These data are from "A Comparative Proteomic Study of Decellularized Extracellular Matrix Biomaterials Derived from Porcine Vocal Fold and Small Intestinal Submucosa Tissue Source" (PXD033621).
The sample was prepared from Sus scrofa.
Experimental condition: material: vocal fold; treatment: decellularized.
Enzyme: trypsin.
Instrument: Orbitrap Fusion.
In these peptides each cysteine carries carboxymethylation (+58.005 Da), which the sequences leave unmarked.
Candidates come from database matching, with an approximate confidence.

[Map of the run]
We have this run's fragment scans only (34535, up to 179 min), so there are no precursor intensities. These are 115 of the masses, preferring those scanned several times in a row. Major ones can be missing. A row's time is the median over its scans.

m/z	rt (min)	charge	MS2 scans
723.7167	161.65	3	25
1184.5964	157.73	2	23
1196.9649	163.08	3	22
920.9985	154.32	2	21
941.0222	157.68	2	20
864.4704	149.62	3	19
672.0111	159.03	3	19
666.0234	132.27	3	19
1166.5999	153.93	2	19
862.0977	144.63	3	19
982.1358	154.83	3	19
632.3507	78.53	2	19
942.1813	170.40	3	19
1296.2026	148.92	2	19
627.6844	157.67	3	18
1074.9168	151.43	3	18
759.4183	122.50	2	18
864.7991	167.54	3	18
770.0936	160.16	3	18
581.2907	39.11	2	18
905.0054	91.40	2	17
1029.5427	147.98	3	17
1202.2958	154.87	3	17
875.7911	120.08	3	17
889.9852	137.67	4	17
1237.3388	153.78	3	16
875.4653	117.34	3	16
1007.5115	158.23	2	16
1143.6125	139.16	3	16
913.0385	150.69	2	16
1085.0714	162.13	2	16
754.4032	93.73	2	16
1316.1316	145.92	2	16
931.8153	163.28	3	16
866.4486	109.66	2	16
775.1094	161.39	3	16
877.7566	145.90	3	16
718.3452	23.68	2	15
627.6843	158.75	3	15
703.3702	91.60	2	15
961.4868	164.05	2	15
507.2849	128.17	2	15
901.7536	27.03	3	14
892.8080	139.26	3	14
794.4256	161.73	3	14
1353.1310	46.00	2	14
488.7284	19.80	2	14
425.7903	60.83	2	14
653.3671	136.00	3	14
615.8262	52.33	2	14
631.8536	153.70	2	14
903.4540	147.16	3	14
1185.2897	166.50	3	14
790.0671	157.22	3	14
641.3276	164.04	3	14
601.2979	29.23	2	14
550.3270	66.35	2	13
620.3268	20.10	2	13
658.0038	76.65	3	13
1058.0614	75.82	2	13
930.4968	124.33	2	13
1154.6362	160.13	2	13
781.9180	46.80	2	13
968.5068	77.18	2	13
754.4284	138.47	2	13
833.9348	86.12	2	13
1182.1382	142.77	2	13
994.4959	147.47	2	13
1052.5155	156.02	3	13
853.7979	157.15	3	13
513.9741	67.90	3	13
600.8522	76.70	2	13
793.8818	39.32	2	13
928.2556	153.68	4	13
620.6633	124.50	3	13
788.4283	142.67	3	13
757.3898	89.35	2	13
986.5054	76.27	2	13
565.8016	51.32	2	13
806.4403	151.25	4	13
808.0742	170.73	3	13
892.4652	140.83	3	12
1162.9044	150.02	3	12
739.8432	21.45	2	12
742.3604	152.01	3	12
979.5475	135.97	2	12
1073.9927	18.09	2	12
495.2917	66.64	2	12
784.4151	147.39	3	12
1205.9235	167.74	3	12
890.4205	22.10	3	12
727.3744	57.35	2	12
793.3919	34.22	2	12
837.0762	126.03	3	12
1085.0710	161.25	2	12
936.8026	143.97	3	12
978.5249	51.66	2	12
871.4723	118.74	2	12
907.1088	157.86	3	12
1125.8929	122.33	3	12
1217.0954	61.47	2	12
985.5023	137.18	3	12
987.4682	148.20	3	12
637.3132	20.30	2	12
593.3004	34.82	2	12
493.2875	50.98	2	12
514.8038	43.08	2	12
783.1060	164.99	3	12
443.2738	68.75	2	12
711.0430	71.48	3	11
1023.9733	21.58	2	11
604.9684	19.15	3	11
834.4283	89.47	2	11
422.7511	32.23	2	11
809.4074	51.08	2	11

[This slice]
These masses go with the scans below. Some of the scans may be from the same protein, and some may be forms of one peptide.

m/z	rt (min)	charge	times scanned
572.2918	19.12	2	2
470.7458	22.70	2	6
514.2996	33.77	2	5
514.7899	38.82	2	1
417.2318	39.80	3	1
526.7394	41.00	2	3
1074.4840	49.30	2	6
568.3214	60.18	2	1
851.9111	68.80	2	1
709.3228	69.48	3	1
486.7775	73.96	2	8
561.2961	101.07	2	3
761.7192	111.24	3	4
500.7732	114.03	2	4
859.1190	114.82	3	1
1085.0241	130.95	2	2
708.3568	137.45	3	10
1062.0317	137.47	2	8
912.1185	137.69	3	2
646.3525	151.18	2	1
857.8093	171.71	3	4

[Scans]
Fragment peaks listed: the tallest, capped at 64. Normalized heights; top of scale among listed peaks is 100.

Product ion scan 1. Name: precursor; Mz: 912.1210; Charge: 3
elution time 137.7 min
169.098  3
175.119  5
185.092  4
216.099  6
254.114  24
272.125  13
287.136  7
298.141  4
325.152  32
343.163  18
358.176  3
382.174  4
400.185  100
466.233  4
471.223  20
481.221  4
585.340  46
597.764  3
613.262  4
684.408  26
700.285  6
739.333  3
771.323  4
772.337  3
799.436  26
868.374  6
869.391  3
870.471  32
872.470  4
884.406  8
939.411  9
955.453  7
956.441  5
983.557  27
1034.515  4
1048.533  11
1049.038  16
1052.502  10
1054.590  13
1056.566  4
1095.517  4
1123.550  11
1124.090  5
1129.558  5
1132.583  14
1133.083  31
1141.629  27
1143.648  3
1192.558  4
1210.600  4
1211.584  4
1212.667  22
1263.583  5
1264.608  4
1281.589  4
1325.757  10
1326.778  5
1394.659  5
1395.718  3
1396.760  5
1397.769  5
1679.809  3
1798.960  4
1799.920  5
What each peak is: 169.098 int(AP); 175.119 y1; 185.092 b2; 216.099 int(SAG); 254.114 b3-H2O; 272.125 b3; 287.136 int(ASAG); 298.141 int(PAE); 325.152 b4-H2O; 343.163 b4; 382.174 b5-H2O; 400.185 b5; 466.233 int(PAPAE); 471.223 b6; 585.340 y5; 684.408 y6; 799.436 y7; 870.471 y8; 983.557 y9; 1048.533 y21++; 1049.038 y21++ isotope; 1054.590 y10; 1132.583 y23++; 1133.083 y23++ isotope; 1141.629 y11; 1212.667 y12; 1325.757 y13
Candidate peptides:
#1 [+42.0106]-AASAGAPAPAEGSEEALASALADVPELAR, 0.99
From: 1,4-alpha-glucan-branching enzyme (GBE1, A0A4X1UK09)

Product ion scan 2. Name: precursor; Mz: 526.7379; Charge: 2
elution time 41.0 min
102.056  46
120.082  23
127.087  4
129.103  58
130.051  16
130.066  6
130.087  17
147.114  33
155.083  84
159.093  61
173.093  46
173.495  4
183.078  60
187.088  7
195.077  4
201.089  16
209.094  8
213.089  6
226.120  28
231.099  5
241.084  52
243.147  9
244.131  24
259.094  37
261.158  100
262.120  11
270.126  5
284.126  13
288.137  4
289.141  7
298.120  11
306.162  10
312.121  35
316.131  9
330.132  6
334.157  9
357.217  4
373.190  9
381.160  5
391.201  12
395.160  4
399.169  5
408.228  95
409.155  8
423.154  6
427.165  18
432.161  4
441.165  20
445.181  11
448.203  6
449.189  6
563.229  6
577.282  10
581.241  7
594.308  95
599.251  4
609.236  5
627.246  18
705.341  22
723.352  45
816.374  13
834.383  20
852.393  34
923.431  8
What each peak is: 102.056 a1; 120.082 imm. F; 129.103 y1-H2O; 130.087 y1-NH3; 147.114 y1; 159.093 imm. W; 173.093 a2; 183.078 b2-H2O; 201.089 b2; 231.099 int(EE-CO); 241.084 int(EE-H2O); 243.147 y2-H2O; 244.131 y2-NH3; 259.094 int(EE); 261.158 y2; 262.120 int(FN); 288.137 int(EW-CO); 289.141 y4-NH3++; 298.120 int(EW-H2O); 306.162 int(WF-CO); 312.121 b3-H2O; 316.131 int(EW); 330.132 b3; 334.157 int(WF); 391.201 y3-NH3; 408.228 y3; 441.165 b4-H2O; 448.203 int(WFN); 577.282 y4-NH3; 594.308 y4; 627.246 b5-H2O; 705.341 y5-H2O; 723.352 y5; 834.383 y6-H2O; 852.393 y6; 923.431 y7
Candidate peptides:
#1 EAEEWFNK, 0.99
From: Keratin 19 (KRT19, A0A8D1DHP1) (or a close relative)

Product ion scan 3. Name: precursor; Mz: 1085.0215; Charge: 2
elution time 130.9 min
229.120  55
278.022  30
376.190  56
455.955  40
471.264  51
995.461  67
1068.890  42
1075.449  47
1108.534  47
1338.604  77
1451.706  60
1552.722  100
What each peak is: 229.120 b2; 376.190 b3; 471.264 b4-H2O; 995.461 y8; 1108.534 y9; 1338.604 y11; 1451.706 y12; 1552.722 y13
Candidate peptides:
#1 EVFIQTLDDLSWMDVETK, 0.90
From: Neprilysin (A0A8D2ADQ3)

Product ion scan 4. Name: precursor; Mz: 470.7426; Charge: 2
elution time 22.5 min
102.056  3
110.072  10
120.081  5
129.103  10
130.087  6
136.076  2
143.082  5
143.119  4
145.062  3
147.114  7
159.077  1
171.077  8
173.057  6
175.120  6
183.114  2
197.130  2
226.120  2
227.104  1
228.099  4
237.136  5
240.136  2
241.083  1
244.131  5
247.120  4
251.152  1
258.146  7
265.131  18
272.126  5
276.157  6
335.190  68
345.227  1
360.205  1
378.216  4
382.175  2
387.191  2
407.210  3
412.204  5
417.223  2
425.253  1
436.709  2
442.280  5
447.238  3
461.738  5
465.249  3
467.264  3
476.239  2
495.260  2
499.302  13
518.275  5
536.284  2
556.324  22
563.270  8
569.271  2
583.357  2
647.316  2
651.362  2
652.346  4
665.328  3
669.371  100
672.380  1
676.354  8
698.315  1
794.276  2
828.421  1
What each peak is: 102.056 imm. E; 110.072 imm. H; 129.103 y1-H2O; 130.087 y1-NH3; 147.114 y1; 237.136 a2; 247.120 b2-H2O; 258.146 y2-H2O; 265.131 b2; 276.157 y2; 360.205 b3-H2O; 378.216 b3; 387.191 y3-H2O; 407.210 y7++; 447.238 b4-H2O; 461.738 p-H2O++; 465.249 b4; 476.239 y4; 518.275 b5-H2O; 536.284 b5; 563.270 y5; 647.316 b6-H2O; 665.328 b6; 676.354 y6
Candidate peptides:
#1 [+27.9949]-VHLSAEEK, 0.90
From: Hemoglobin subunit beta (HBB, P02067) (or a close relative)

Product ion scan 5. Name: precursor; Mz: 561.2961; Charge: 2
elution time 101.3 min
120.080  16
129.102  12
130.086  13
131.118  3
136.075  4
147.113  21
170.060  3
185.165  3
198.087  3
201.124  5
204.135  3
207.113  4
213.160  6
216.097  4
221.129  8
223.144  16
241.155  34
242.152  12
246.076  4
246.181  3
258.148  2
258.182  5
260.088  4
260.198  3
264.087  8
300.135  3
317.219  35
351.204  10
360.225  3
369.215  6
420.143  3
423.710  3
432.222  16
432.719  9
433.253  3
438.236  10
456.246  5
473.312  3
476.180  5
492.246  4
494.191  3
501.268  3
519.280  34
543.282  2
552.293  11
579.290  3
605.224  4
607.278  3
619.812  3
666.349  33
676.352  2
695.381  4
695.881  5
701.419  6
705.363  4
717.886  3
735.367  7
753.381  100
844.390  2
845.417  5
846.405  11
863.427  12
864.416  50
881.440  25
What each peak is: 120.080 imm. F; 129.102 y1-H2O; 130.086 y1-NH3; 147.113 y1; 198.087 int(QS-H2O); 213.160 a2; 216.097 int(QS); 223.144 b2-H2O; 241.155 b2; 242.152 int(LQ); 260.088 int(SDG); 260.198 y2; 317.219 y3; 351.204 b3-H2O; 369.215 b3; 432.222 y8-H2O++; 438.236 b4-H2O; 456.246 b4; 501.268 y5-H2O; 519.280 y5; 552.293 p-H2O++; 666.349 y6; 735.367 y7-H2O; 753.381 y7; 844.390 b8-H2O; 863.427 y8-H2O; 864.416 y8-NH3; 881.440 y8
Candidate peptides:
#1 [+27.9949]-VLQSFSDGLK, 0.85
From: Hemoglobin subunit beta (HBB, P02067) (or a close relative)

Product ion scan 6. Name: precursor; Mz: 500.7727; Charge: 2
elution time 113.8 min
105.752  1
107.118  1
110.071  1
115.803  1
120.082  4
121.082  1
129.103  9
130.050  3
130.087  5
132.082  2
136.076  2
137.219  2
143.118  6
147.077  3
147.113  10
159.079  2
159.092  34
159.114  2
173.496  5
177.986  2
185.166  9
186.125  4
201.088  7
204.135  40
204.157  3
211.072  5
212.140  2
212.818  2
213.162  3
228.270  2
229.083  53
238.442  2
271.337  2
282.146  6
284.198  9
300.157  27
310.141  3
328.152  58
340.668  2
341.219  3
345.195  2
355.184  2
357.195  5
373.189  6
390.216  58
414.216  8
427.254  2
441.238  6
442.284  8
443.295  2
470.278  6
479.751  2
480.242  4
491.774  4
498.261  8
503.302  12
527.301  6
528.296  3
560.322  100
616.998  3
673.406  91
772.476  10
What each peak is: 129.103 y1-H2O; 130.050 a1; 130.087 y1-NH3; 147.113 y1; 159.092 imm. W; 185.166 int(VL-CO); 186.125 y2-H2O; 201.088 a2; 204.135 y2; 211.072 b2-H2O; 213.162 int(VL); 229.083 b2; 284.198 int(AVL); 300.157 a3; 310.141 b3-H2O; 328.152 b3; 341.219 int(AVLG); 357.195 int(GLW); 373.189 y3-NH3; 390.216 y3; 414.216 int(GLWG); 441.238 b4; 470.278 int(LGLW); 491.774 p-H2O++; 498.261 b5; 503.302 y4; 560.322 y5; 673.406 y6; 772.476 y7
Candidate peptides:
#1 [+27.9949]-EAVLGLWGK, 0.90
From: Hemoglobin subunit beta (HBB, P02067) (or a close relative)

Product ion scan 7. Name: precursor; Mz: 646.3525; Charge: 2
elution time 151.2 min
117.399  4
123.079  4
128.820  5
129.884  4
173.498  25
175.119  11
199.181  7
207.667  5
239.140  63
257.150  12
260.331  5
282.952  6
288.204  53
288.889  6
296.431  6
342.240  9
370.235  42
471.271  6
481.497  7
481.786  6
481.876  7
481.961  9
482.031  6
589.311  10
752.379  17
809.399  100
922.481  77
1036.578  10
What each peak is: 175.119 y1; 239.140 b2-H2O; 257.150 b2; 288.204 y2; 342.240 a3; 370.235 b3; 589.311 y4; 752.379 y5; 809.399 y6; 922.481 y7
Candidate peptides:
#1 [+42.0106]-TLILGYWDIR, 0.99
From: a variant or close relative of Glutathione S-transferase (A0A4X1TDH8)

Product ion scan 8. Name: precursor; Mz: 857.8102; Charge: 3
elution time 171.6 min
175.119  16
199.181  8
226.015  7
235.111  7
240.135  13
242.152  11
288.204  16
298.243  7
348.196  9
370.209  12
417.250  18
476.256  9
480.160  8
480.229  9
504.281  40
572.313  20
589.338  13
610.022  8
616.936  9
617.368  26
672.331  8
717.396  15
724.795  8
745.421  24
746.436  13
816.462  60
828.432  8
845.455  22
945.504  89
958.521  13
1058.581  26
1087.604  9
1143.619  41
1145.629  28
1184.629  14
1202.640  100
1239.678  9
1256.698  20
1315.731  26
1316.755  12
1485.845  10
What each peak is: 175.119 y1; 235.111 b2; 242.152 int(LQ); 288.204 y2; 348.196 b3; 370.209 int(QLQ); 417.250 y3; 476.256 b4; 504.281 y4; 572.313 b5-NH3; 589.338 b5; 617.368 y5; 717.396 b6; 745.421 y6; 816.462 y7; 828.432 b7-NH3; 845.455 b7; 945.504 y8; 958.521 b8; 1058.581 y9; 1143.619 b10; 1145.629 y10; 1184.629 y11-H2O; 1202.640 y11; 1239.678 b11-NH3; 1256.698 b11; 1315.731 y12; 1485.845 y14
Candidate peptides:
#1 YALQLQQIQGLIGSIEAQLSELR, 0.99
From: Keratin 19 (KRT19, A0A8D1DHP1) (or a close relative)

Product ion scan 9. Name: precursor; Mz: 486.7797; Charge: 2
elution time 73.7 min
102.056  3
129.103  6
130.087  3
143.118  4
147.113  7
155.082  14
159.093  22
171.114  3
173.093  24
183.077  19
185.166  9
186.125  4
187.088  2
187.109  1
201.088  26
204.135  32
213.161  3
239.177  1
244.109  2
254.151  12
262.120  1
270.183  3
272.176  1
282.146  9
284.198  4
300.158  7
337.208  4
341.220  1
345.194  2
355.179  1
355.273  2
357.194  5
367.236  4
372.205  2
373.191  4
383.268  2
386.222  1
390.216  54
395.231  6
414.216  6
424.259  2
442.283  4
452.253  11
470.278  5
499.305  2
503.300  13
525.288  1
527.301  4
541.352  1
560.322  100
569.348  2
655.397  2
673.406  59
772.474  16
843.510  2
Against scan 6, the neutral mass is about 27.99 Da lighter. The peaks in common include that scan's y1, y2, y3, y4, y5, y6 and y7. Moved by the same mass: that scan's b3 to 300.158.
What each peak is: 102.056 a1; 129.103 y1-H2O; 130.087 y1-NH3; 143.118 int(AV-CO); 147.113 y1; 159.093 imm. W; 171.114 int(AV); 173.093 a2; 183.077 b2-H2O; 185.166 int(VL-CO); 186.125 y2-H2O; 187.109 y2-NH3; 201.088 b2; 204.135 y2; 213.161 int(VL); 244.109 int(WG); 270.183 int(VLG); 282.146 b3-H2O; 284.198 int(AVL); 300.158 b3; 337.208 y6++; 341.220 int(AVLG); 357.194 int(GLW); 372.205 y3-H2O; 373.191 y3-NH3; 383.268 int(VLGL); 390.216 y3; 395.231 b4-H2O; 414.216 int(GLWG); 452.253 b5-H2O; 470.278 int(LGLW); 503.300 y4; 560.322 y5; 673.406 y6; 772.474 y7; 843.510 y8
Candidate peptides:
#1 EAVLGLWGK, 0.99
From: Hemoglobin subunit beta (HBB, P02067) (or a close relative)

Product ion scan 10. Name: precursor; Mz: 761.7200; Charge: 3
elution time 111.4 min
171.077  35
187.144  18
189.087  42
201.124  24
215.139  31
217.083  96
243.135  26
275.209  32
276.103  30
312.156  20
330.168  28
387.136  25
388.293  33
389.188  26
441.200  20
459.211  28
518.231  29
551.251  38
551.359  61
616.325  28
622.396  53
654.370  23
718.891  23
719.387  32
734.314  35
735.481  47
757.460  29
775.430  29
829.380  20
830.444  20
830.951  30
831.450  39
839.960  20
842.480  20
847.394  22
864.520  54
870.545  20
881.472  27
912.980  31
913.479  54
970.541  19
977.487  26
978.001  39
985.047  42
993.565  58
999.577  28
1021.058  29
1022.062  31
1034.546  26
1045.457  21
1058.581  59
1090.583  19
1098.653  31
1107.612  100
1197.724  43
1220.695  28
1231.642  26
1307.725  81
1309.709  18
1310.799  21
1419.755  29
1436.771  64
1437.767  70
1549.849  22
What each peak is: 189.087 a2; 201.124 int(SL); 215.139 int(LE-CO); 217.083 b2; 243.135 int(LE); 275.209 y2; 276.103 int(M[+15.9949]Q); 312.156 b3-H2O; 330.168 b3; 388.293 y3; 389.188 int(M[+15.9949]QI); 441.200 b4-H2O; 459.211 b4; 518.231 int(LEM[+15.9949]Q); 551.359 y4; 622.396 y5; 654.370 y11++; 718.891 y12++; 719.387 y12++ isotope; 734.314 b6; 735.481 y6; 775.430 y13++; 829.380 b7-H2O; 830.951 y14-NH3++; 831.450 y14-NH3++ isotope; 847.394 b7; 864.520 y7; 912.980 y15++; 913.479 y15++ isotope; 993.565 y8; 1045.457 b9-H2O; 1090.583 y9-NH3; 1107.612 y9; 1220.695 y10; 1307.725 y11; 1419.755 y12-NH3; 1436.771 y12; 1437.767 y12 isotope; 1549.849 y13
Candidate peptides:
#1 TDLEM[+15.9949]QIESLNEELAYLKK, 0.99
From: a variant or close relative of Keratin 19 (KRT19, A0A8D1DHP1)

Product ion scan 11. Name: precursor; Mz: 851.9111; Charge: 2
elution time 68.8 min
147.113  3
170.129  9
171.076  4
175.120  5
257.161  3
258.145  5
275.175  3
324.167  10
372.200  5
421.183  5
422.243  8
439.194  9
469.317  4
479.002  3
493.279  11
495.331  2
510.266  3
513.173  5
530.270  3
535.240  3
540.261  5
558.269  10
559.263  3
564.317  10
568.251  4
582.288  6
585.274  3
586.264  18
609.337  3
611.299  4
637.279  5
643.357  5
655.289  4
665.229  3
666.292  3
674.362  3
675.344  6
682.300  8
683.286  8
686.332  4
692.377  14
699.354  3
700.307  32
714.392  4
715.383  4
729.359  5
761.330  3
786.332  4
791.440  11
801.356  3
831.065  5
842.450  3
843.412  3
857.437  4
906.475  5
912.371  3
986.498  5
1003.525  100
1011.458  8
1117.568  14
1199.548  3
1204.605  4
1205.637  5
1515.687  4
What each peak is: 147.113 y1; 257.161 y2-H2O; 258.145 y2-NH3; 275.175 y2; 324.167 b3; 421.183 b4-H2O; 422.243 y3; 439.194 b4; 493.279 y4; 558.269 a5; 564.317 y5; 568.251 b5-H2O; 582.288 int(PDVQAA); 586.264 b5; 675.344 y6-NH3; 682.300 b6-H2O; 683.286 b6-NH3; 692.377 y6; 700.307 b6; 791.440 y7; 843.412 p-NH3++; 906.475 y8; 986.498 y9-NH3; 1003.525 y9; 1011.458 b9; 1117.568 y10; 1515.687 y13-NH3
Candidate peptides:
#1 LGH[+15.9949]DFNPDVQAAFQK, 0.70
From: Hemoglobin subunit beta (HBB, P02067) (or a close relative), if the peptide is right

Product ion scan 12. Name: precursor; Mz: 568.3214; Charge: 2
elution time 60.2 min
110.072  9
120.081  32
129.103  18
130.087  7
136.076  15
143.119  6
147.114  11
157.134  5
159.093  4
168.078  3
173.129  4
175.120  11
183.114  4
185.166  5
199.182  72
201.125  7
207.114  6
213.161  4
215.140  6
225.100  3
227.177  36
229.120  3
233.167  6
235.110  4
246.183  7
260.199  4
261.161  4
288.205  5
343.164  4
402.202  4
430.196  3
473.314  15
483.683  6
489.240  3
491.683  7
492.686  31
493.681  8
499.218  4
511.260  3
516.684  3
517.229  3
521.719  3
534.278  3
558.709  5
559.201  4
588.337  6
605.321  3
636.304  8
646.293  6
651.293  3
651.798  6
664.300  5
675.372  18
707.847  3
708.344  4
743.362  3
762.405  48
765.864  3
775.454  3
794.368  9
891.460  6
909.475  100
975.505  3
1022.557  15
What each peak is: none
Candidate peptides: no reliable match

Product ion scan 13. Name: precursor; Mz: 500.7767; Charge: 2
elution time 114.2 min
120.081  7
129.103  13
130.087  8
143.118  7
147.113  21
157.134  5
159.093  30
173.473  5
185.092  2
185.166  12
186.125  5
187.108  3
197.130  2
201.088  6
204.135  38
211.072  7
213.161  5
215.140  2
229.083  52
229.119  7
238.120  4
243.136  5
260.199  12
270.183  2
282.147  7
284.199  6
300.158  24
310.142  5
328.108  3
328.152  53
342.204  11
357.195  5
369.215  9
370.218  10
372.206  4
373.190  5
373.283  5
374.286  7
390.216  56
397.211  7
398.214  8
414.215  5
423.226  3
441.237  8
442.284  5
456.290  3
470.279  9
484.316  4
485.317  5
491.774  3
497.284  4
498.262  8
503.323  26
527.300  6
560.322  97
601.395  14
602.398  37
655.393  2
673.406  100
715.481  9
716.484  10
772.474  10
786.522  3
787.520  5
Same precursor as scan 6 and at about the same time. Recurring here: scan 6's b4, b5, y1, y2, y3, y5, y6 and y7.
What each peak is: 129.103 y1-H2O; 130.087 y1-NH3; 147.113 y1; 159.093 imm. W; 185.166 int(VL-CO); 186.125 y2-H2O; 187.108 y2-NH3; 201.088 a2; 204.135 y2; 211.072 b2-H2O; 213.161 int(VL); 229.083 b2; 270.183 int(VLG); 284.199 int(AVL); 300.158 a3; 310.142 b3-H2O; 328.152 b3; 357.195 int(GLW); 372.206 y3-H2O; 373.190 y3-NH3; 390.216 y3; 414.215 int(GLWG); 423.226 b4-H2O; 441.237 b4; 470.279 int(LGLW); 491.774 p-H2O++; 498.262 b5; 560.322 y5; 673.406 y6; 772.474 y7
Candidate peptides:
#1 [+27.9949]-EAVLGLWGK, 0.90
From: Hemoglobin subunit beta (HBB, P02067) (or a close relative)

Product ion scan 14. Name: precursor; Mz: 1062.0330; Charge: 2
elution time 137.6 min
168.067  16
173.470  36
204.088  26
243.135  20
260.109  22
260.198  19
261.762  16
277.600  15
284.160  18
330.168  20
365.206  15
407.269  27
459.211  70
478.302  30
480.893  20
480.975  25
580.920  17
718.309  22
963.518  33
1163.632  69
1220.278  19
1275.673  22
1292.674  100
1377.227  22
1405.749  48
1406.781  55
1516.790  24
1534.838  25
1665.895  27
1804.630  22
What each peak is: 243.135 int(LE); 260.109 int(MQ); 260.198 y2; 330.168 b3; 407.269 y3; 459.211 b4; 478.302 y4; 718.309 b6; 963.518 y8; 1163.632 y10; 1292.674 y11; 1405.749 y12; 1516.790 y13-NH3
Candidate peptides:
#1 TDLEMQIESLNEELAFLK, 0.99
From: Keratin 19 (KRT19, A0A8D1DHP1) (or a close relative)

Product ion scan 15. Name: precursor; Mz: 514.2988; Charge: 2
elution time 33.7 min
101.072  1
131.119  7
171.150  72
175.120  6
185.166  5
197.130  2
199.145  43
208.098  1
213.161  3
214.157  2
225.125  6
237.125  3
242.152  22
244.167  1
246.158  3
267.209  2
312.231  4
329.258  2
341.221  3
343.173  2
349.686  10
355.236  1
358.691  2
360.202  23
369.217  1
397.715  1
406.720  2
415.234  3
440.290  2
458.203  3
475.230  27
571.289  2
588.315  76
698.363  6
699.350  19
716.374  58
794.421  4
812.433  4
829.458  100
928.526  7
What each peak is: 101.072 imm. Q; 171.150 a2; 175.120 y1; 185.166 int(VL-CO); 199.145 b2; 213.161 int(VL); 214.157 int(LQ-CO); 242.152 int(LQ); 246.158 y2; 312.231 b3; 341.221 int(VLQ); 343.173 y3-NH3; 349.686 y6-H2O++; 355.236 int(LQI); 358.691 y6++; 360.202 y3; 406.720 y7-NH3++; 415.234 y7++; 440.290 b4; 458.203 y4-NH3; 475.230 y4; 571.289 y5-NH3; 588.315 y5; 698.363 y6-H2O; 699.350 y6-NH3; 716.374 y6; 812.433 y7-NH3; 829.458 y7; 928.526 y8
Candidate peptides:
#1 VVLQIDNAR, 0.99
From: Keratin 19 (KRT19, A0A8D1DHP1) (or a close relative)

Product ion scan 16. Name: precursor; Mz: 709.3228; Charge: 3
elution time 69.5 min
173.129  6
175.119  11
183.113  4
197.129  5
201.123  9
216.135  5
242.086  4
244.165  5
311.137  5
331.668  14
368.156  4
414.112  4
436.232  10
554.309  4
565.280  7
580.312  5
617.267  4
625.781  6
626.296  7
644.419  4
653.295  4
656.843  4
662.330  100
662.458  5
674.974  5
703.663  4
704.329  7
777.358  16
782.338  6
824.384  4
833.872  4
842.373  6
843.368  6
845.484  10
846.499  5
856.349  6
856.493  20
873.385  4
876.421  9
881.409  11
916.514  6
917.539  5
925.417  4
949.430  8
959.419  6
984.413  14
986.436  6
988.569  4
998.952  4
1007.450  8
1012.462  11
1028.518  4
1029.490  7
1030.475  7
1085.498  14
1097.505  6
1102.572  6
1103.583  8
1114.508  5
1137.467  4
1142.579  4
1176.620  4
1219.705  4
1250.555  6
What each peak is: 173.129 a2; 175.119 y1; 183.113 b2-H2O; 201.123 b2; 331.668 y5++; 368.156 int(H[+15.9949]VD); 414.112 int(HCD); 436.232 y3; 565.280 y4; 580.312 b5; 617.267 b10-NH3++; 625.781 b10++; 662.330 y5; 703.663 p-NH3+++; 777.358 y6; 842.373 y13++; 856.349 b7; 876.421 y7; 984.413 b8; 1012.462 y8-NH3; 1029.490 y8; 1097.505 b9; 1142.579 y9; 1250.555 b10
Candidate peptides:
#1 LSELHCDQLH[+15.9949]VDPENFR, 0.90
From: Hemoglobin subunit beta (HBB, P02067) (or a close relative)

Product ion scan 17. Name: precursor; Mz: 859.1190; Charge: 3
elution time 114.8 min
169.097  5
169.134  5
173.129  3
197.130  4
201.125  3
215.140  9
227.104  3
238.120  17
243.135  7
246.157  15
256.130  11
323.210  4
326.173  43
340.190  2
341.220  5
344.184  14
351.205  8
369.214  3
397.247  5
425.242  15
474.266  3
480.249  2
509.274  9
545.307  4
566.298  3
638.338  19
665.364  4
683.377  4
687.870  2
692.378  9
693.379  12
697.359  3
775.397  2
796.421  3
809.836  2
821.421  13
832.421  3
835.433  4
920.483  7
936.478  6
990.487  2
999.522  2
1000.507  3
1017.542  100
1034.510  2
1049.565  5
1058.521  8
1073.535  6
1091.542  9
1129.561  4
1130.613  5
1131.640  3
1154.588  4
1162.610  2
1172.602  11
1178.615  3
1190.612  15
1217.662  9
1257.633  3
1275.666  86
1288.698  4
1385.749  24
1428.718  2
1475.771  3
What each peak is: 169.097 int(PA); 169.134 int(VP-CO); 173.129 a2; 197.130 int(VP); 201.125 b2; 238.120 int(PAS-H2O); 246.157 y2; 256.130 int(PAS); 326.173 int(PVE); 369.214 int(PASL); 397.247 int(SLPV); 474.266 y4; 509.274 y9++; 545.307 y5; 665.364 b8-H2O; 683.377 b8; 692.378 y6; 693.379 y13++; 821.421 y7; 920.483 y8; 999.522 y9-H2O; 1000.507 y9-NH3; 1017.542 y9; 1073.535 b12-H2O; 1091.542 b12; 1162.610 a13; 1172.602 b13-H2O; 1190.612 b13; 1217.662 y11; 1288.698 y12; 1385.749 y13
Candidate peptides:
#1 VTASGPGLSTYGVPASLPVEFAIDAR, 0.99
From: Filamin-B isoform 2 (A0A480YXA1)

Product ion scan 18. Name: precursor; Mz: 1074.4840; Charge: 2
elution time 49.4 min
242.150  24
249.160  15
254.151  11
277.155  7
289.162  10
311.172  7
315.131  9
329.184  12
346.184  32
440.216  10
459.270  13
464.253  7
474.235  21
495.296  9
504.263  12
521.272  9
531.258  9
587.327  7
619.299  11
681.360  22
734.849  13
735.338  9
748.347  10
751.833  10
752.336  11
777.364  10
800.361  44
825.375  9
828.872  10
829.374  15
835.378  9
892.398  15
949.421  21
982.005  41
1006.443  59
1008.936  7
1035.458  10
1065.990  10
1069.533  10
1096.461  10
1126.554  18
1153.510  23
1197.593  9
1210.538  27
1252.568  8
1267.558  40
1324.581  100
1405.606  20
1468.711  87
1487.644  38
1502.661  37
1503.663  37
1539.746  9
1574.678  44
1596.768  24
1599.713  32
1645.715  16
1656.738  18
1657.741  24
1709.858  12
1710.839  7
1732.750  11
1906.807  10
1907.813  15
What each peak is: 242.150 b2; 289.162 y3; 311.172 b3-H2O; 329.184 b3; 346.184 y4; 459.270 y5; 587.327 y6; 748.347 y7; 835.378 y8; 892.398 y9; 949.421 y10; 1006.443 y11; 1008.936 y22-H2O++; 1153.510 y12; 1210.538 y13; 1267.558 y14; 1324.581 y15; 1487.644 y16; 1574.678 y17; 1645.715 y18; 1732.750 y19; 1906.807 y21; 1907.813 y21 isotope
Candidate peptides:
#1 LQSSSASYGGGFGGGSCQLGGGR, 0.90
From: Keratin 19 (KRT19, A0A8D1DHP1) (or a close relative)

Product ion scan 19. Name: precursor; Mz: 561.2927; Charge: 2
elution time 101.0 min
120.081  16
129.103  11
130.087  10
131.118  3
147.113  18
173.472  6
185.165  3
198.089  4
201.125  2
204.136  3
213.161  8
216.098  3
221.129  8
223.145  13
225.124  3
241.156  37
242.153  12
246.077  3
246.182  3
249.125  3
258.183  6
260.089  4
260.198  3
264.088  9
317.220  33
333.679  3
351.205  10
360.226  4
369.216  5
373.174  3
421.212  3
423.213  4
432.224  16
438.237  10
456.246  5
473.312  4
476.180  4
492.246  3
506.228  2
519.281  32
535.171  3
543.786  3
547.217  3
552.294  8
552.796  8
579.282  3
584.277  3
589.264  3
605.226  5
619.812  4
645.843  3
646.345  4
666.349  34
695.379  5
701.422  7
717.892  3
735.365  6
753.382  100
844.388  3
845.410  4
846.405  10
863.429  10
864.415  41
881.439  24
Same precursor as scan 5 and at about the same time. The peaks in common include that scan's b4, y1, y2, y3, y5, y6, y7 and y8.
What each peak is: 120.081 imm. F; 129.103 y1-H2O; 130.087 y1-NH3; 147.113 y1; 198.089 int(QS-H2O); 213.161 a2; 216.098 int(QS); 223.145 b2-H2O; 241.156 b2; 242.153 int(LQ); 260.089 int(SDG); 260.198 y2; 317.220 y3; 333.679 y6++; 351.205 b3-H2O; 369.216 b3; 373.174 int(SDGL); 432.224 y8-H2O++; 438.237 b4-H2O; 456.246 b4; 519.281 y5; 552.294 p-H2O++; 552.796 p-H2O++ isotope; 666.349 y6; 735.365 y7-H2O; 753.382 y7; 844.388 b8-H2O; 863.429 y8-H2O; 864.415 y8-NH3; 881.439 y8
Candidate peptides:
#1 [+27.9949]-VLQSFSDGLK, 0.75
From: Hemoglobin subunit beta (HBB, P02067) (or a close relative), if the peptide is right

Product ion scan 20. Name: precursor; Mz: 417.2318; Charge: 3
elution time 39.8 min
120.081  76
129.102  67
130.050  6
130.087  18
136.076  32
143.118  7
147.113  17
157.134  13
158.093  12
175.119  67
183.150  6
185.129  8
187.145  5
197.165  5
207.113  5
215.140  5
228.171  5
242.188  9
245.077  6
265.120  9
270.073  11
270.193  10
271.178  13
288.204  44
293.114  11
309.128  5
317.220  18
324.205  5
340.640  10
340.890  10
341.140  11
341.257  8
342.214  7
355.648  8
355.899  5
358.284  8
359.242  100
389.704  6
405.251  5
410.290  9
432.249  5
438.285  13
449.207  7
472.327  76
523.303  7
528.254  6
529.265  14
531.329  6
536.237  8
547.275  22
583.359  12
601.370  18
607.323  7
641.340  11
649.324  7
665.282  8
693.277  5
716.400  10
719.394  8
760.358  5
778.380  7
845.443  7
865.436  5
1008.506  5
What each peak is: 136.076 imm. Y; 157.134 int(LA-CO); 158.093 y1-NH3; 175.119 y1; 185.129 int(LA); 242.188 b2; 245.077 int(EN[+0.9840]); 265.120 int(YE-CO); 270.193 y2-H2O; 271.178 y2-NH3; 288.204 y2; 293.114 int(YE); 342.214 y3-NH3; 359.242 y3; 405.251 b3; 472.327 y4; 536.237 int(KYEN[+0.9840]); 583.359 y5-H2O; 601.370 y5; 649.324 b5; 716.400 y6; 760.358 b6-H2O; 845.443 y7; 1008.506 y8
Candidate peptides:
#1 LKYEN[+0.9840]ELALR, 0.98
From: a variant or close relative of Keratin 19 (KRT19, A0A8D1DHP1)

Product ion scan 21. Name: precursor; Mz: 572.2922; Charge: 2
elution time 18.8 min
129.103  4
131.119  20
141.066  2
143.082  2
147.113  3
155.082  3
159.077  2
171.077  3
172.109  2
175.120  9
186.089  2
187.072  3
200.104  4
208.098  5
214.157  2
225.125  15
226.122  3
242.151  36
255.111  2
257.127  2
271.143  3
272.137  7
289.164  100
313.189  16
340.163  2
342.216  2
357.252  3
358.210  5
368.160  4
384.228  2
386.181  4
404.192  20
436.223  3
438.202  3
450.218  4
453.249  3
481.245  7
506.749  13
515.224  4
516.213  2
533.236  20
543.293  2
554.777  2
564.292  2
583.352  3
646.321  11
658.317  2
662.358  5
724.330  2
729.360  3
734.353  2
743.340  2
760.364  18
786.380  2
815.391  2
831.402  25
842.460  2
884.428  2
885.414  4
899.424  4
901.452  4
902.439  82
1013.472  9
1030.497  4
What each peak is: 143.082 int(AA); 172.109 int(QA-CO); 175.120 y1; 186.089 int(AN); 200.104 int(QA); 214.157 a2; 225.125 b2-NH3; 242.151 b2; 257.127 int(AAN); 271.143 int(QAA); 272.137 y2-NH3; 289.164 y2; 313.189 b3; 384.228 b4; 386.181 y3-H2O; 404.192 y3; 481.245 b5-NH3; 506.749 y9-H2O++; 515.224 y4-H2O; 516.213 y4-NH3; 533.236 y4; 646.321 y5; 743.340 y6-NH3; 760.364 y6; 831.402 y7; 884.428 y8-H2O; 885.414 y8-NH3; 902.439 y8; 1013.472 y9-NH3; 1030.497 y9
Candidate peptides:
#1 IQAANIEN[+0.9840]NR, 0.99
From: Keratin 19 (KRT19, A0A8D1DHP1) (or a close relative)

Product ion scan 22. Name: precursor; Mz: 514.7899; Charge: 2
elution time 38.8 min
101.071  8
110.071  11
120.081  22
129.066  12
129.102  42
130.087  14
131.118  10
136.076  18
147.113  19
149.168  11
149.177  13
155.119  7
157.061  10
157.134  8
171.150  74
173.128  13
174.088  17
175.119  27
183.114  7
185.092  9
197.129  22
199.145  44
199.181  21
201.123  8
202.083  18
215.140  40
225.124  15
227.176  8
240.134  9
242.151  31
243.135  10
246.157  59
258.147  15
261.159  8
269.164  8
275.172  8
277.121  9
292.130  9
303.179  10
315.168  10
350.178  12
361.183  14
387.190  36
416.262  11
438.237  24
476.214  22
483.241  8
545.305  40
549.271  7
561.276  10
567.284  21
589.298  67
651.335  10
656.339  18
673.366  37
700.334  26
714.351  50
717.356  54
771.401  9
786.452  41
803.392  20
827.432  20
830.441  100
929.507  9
Against scan 15, the neutral mass is about 0.98 Da heavier. The peaks in common include scan 15's b2, y1 and y2. Shifted by that mass: scan 15's y3 to 361.183, y4 to 476.214, y5 to 589.298, y6 to 717.356, y7 to 830.441.
What each peak is: 101.071 imm. Q; 171.150 a2; 175.119 y1; 199.145 b2; 246.157 y2; 350.178 y6-H2O++; 361.183 y3; 476.214 y4; 589.298 y5; 700.334 y6-NH3; 717.356 y6; 830.441 y7; 929.507 y8
Candidate peptides:
#1 VVLQIDN[+0.9840]AR, 0.99
From: Keratin 19 (KRT19, A0A8D1DHP1) (or a close relative)

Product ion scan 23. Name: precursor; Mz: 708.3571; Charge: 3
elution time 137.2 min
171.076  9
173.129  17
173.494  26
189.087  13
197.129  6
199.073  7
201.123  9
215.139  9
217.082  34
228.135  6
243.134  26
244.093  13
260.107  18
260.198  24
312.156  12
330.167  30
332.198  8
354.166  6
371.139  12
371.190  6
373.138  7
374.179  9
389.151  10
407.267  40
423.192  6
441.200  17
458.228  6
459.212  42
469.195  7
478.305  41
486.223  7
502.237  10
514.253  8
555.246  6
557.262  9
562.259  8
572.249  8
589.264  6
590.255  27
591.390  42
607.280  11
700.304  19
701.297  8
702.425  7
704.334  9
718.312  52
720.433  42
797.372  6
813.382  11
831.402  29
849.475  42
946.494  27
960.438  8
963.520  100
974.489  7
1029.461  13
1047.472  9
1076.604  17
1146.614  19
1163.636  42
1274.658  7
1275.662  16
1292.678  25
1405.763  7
Same neutral mass as scan 14, in a different charge state and at about the same time. The peaks in common include scan 14's b6, y2, y3, y4, y8, y10, y11 and y12.
What each peak is: 173.129 int(SL-CO); 189.087 a2; 199.073 b2-H2O; 201.123 int(SL); 215.139 int(LE-CO); 217.082 b2; 228.135 int(LN); 243.134 int(LE); 244.093 int(NE); 260.107 int(MQ); 260.198 y2; 312.156 b3-H2O; 330.167 b3; 332.198 int(LAF); 371.139 int(EMQ-H2O); 373.138 int(NEE); 374.179 int(LEM); 389.151 int(EMQ); 407.267 y3; 441.200 b4-H2O; 458.228 int(QIES); 459.212 b4; 478.305 y4; 486.223 int(LNEE); 502.237 int(LEMQ); 562.259 a5; 590.255 b5; 591.390 y5; 700.304 b6-H2O; 702.425 y6-H2O; 718.312 b6; 720.433 y6; 813.382 b7-H2O; 831.402 b7; 849.475 y7; 946.494 y8-NH3; 960.438 b8; 963.520 y8; 1029.461 b9-H2O; 1047.472 b9; 1076.604 y9; 1146.614 y10-NH3; 1163.636 y10; 1274.658 y11-H2O; 1275.662 y11-NH3; 1292.678 y11; 1405.763 y12
Candidate peptides:
#1 TDLEMQIESLNEELAFLK, 0.99
From: Keratin 19 (KRT19, A0A8D1DHP1) (or a close relative)

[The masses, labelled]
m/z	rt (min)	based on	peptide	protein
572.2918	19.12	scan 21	IQAANIEN[+0.9840]NR	KRT19 (or a close relative)
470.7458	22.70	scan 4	[+27.9949]-VHLSAEEK	HBB (or a close relative)
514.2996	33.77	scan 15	VVLQIDNAR	KRT19 (or a close relative)
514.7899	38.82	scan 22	VVLQIDN[+0.9840]AR	KRT19 (or a close relative)
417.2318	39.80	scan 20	LKYEN[+0.9840]ELALR	a variant or close relative of KRT19
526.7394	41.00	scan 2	EAEEWFNK	KRT19 (or a close relative)
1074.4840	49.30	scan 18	LQSSSASYGGGFGGGSCQLGGGR	KRT19 (or a close relative)
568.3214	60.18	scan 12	unknown	-
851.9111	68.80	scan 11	LGH[+15.9949]DFNPDVQAAFQK (uncertain)	HBB (or a close relative), if the peptide is right
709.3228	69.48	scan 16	LSELHCDQLH[+15.9949]VDPENFR	HBB (or a close relative)
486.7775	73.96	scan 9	EAVLGLWGK	HBB (or a close relative)
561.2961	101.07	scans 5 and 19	[+27.9949]-VLQSFSDGLK	HBB (or a close relative)
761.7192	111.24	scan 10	TDLEM[+15.9949]QIESLNEELAYLKK	a variant or close relative of KRT19
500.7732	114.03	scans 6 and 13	[+27.9949]-EAVLGLWGK	HBB (or a close relative)
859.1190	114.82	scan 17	VTASGPGLSTYGVPASLPVEFAIDAR	Filamin-B isoform 2 (A0A480YXA1)
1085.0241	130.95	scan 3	EVFIQTLDDLSWMDVETK	Neprilysin (A0A8D2ADQ3)
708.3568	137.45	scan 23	TDLEMQIESLNEELAFLK	KRT19 (or a close relative)
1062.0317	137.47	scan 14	TDLEMQIESLNEELAFLK	KRT19 (or a close relative)
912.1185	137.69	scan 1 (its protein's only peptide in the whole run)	[+42.0106]-AASAGAPAPAEGSEEALASALADVPELAR	GBE1 (rests on one peptide)
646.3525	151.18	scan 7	[+42.0106]-TLILGYWDIR	a variant or close relative of Glutathione S-transferase (A0A4X1TDH8)
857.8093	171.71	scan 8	YALQLQQIQGLIGSIEAQLSELR	KRT19 (or a close relative)

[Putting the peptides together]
- Scans 2, 8, 10, 14, 15, 18, 20, 21, 22 and 23: 8 peptides of Keratin 19 (KRT19, A0A8D1DHP1) or of its close relatives.
- Scans 4, 5, 6, 9, 13 and 16: 4 peptides of Hemoglobin subunit beta (HBB, P02067). These scans cover residues 2-18, 68-77 and 89-105 of its 147 residues. Scans 11 and 19 may belong here too.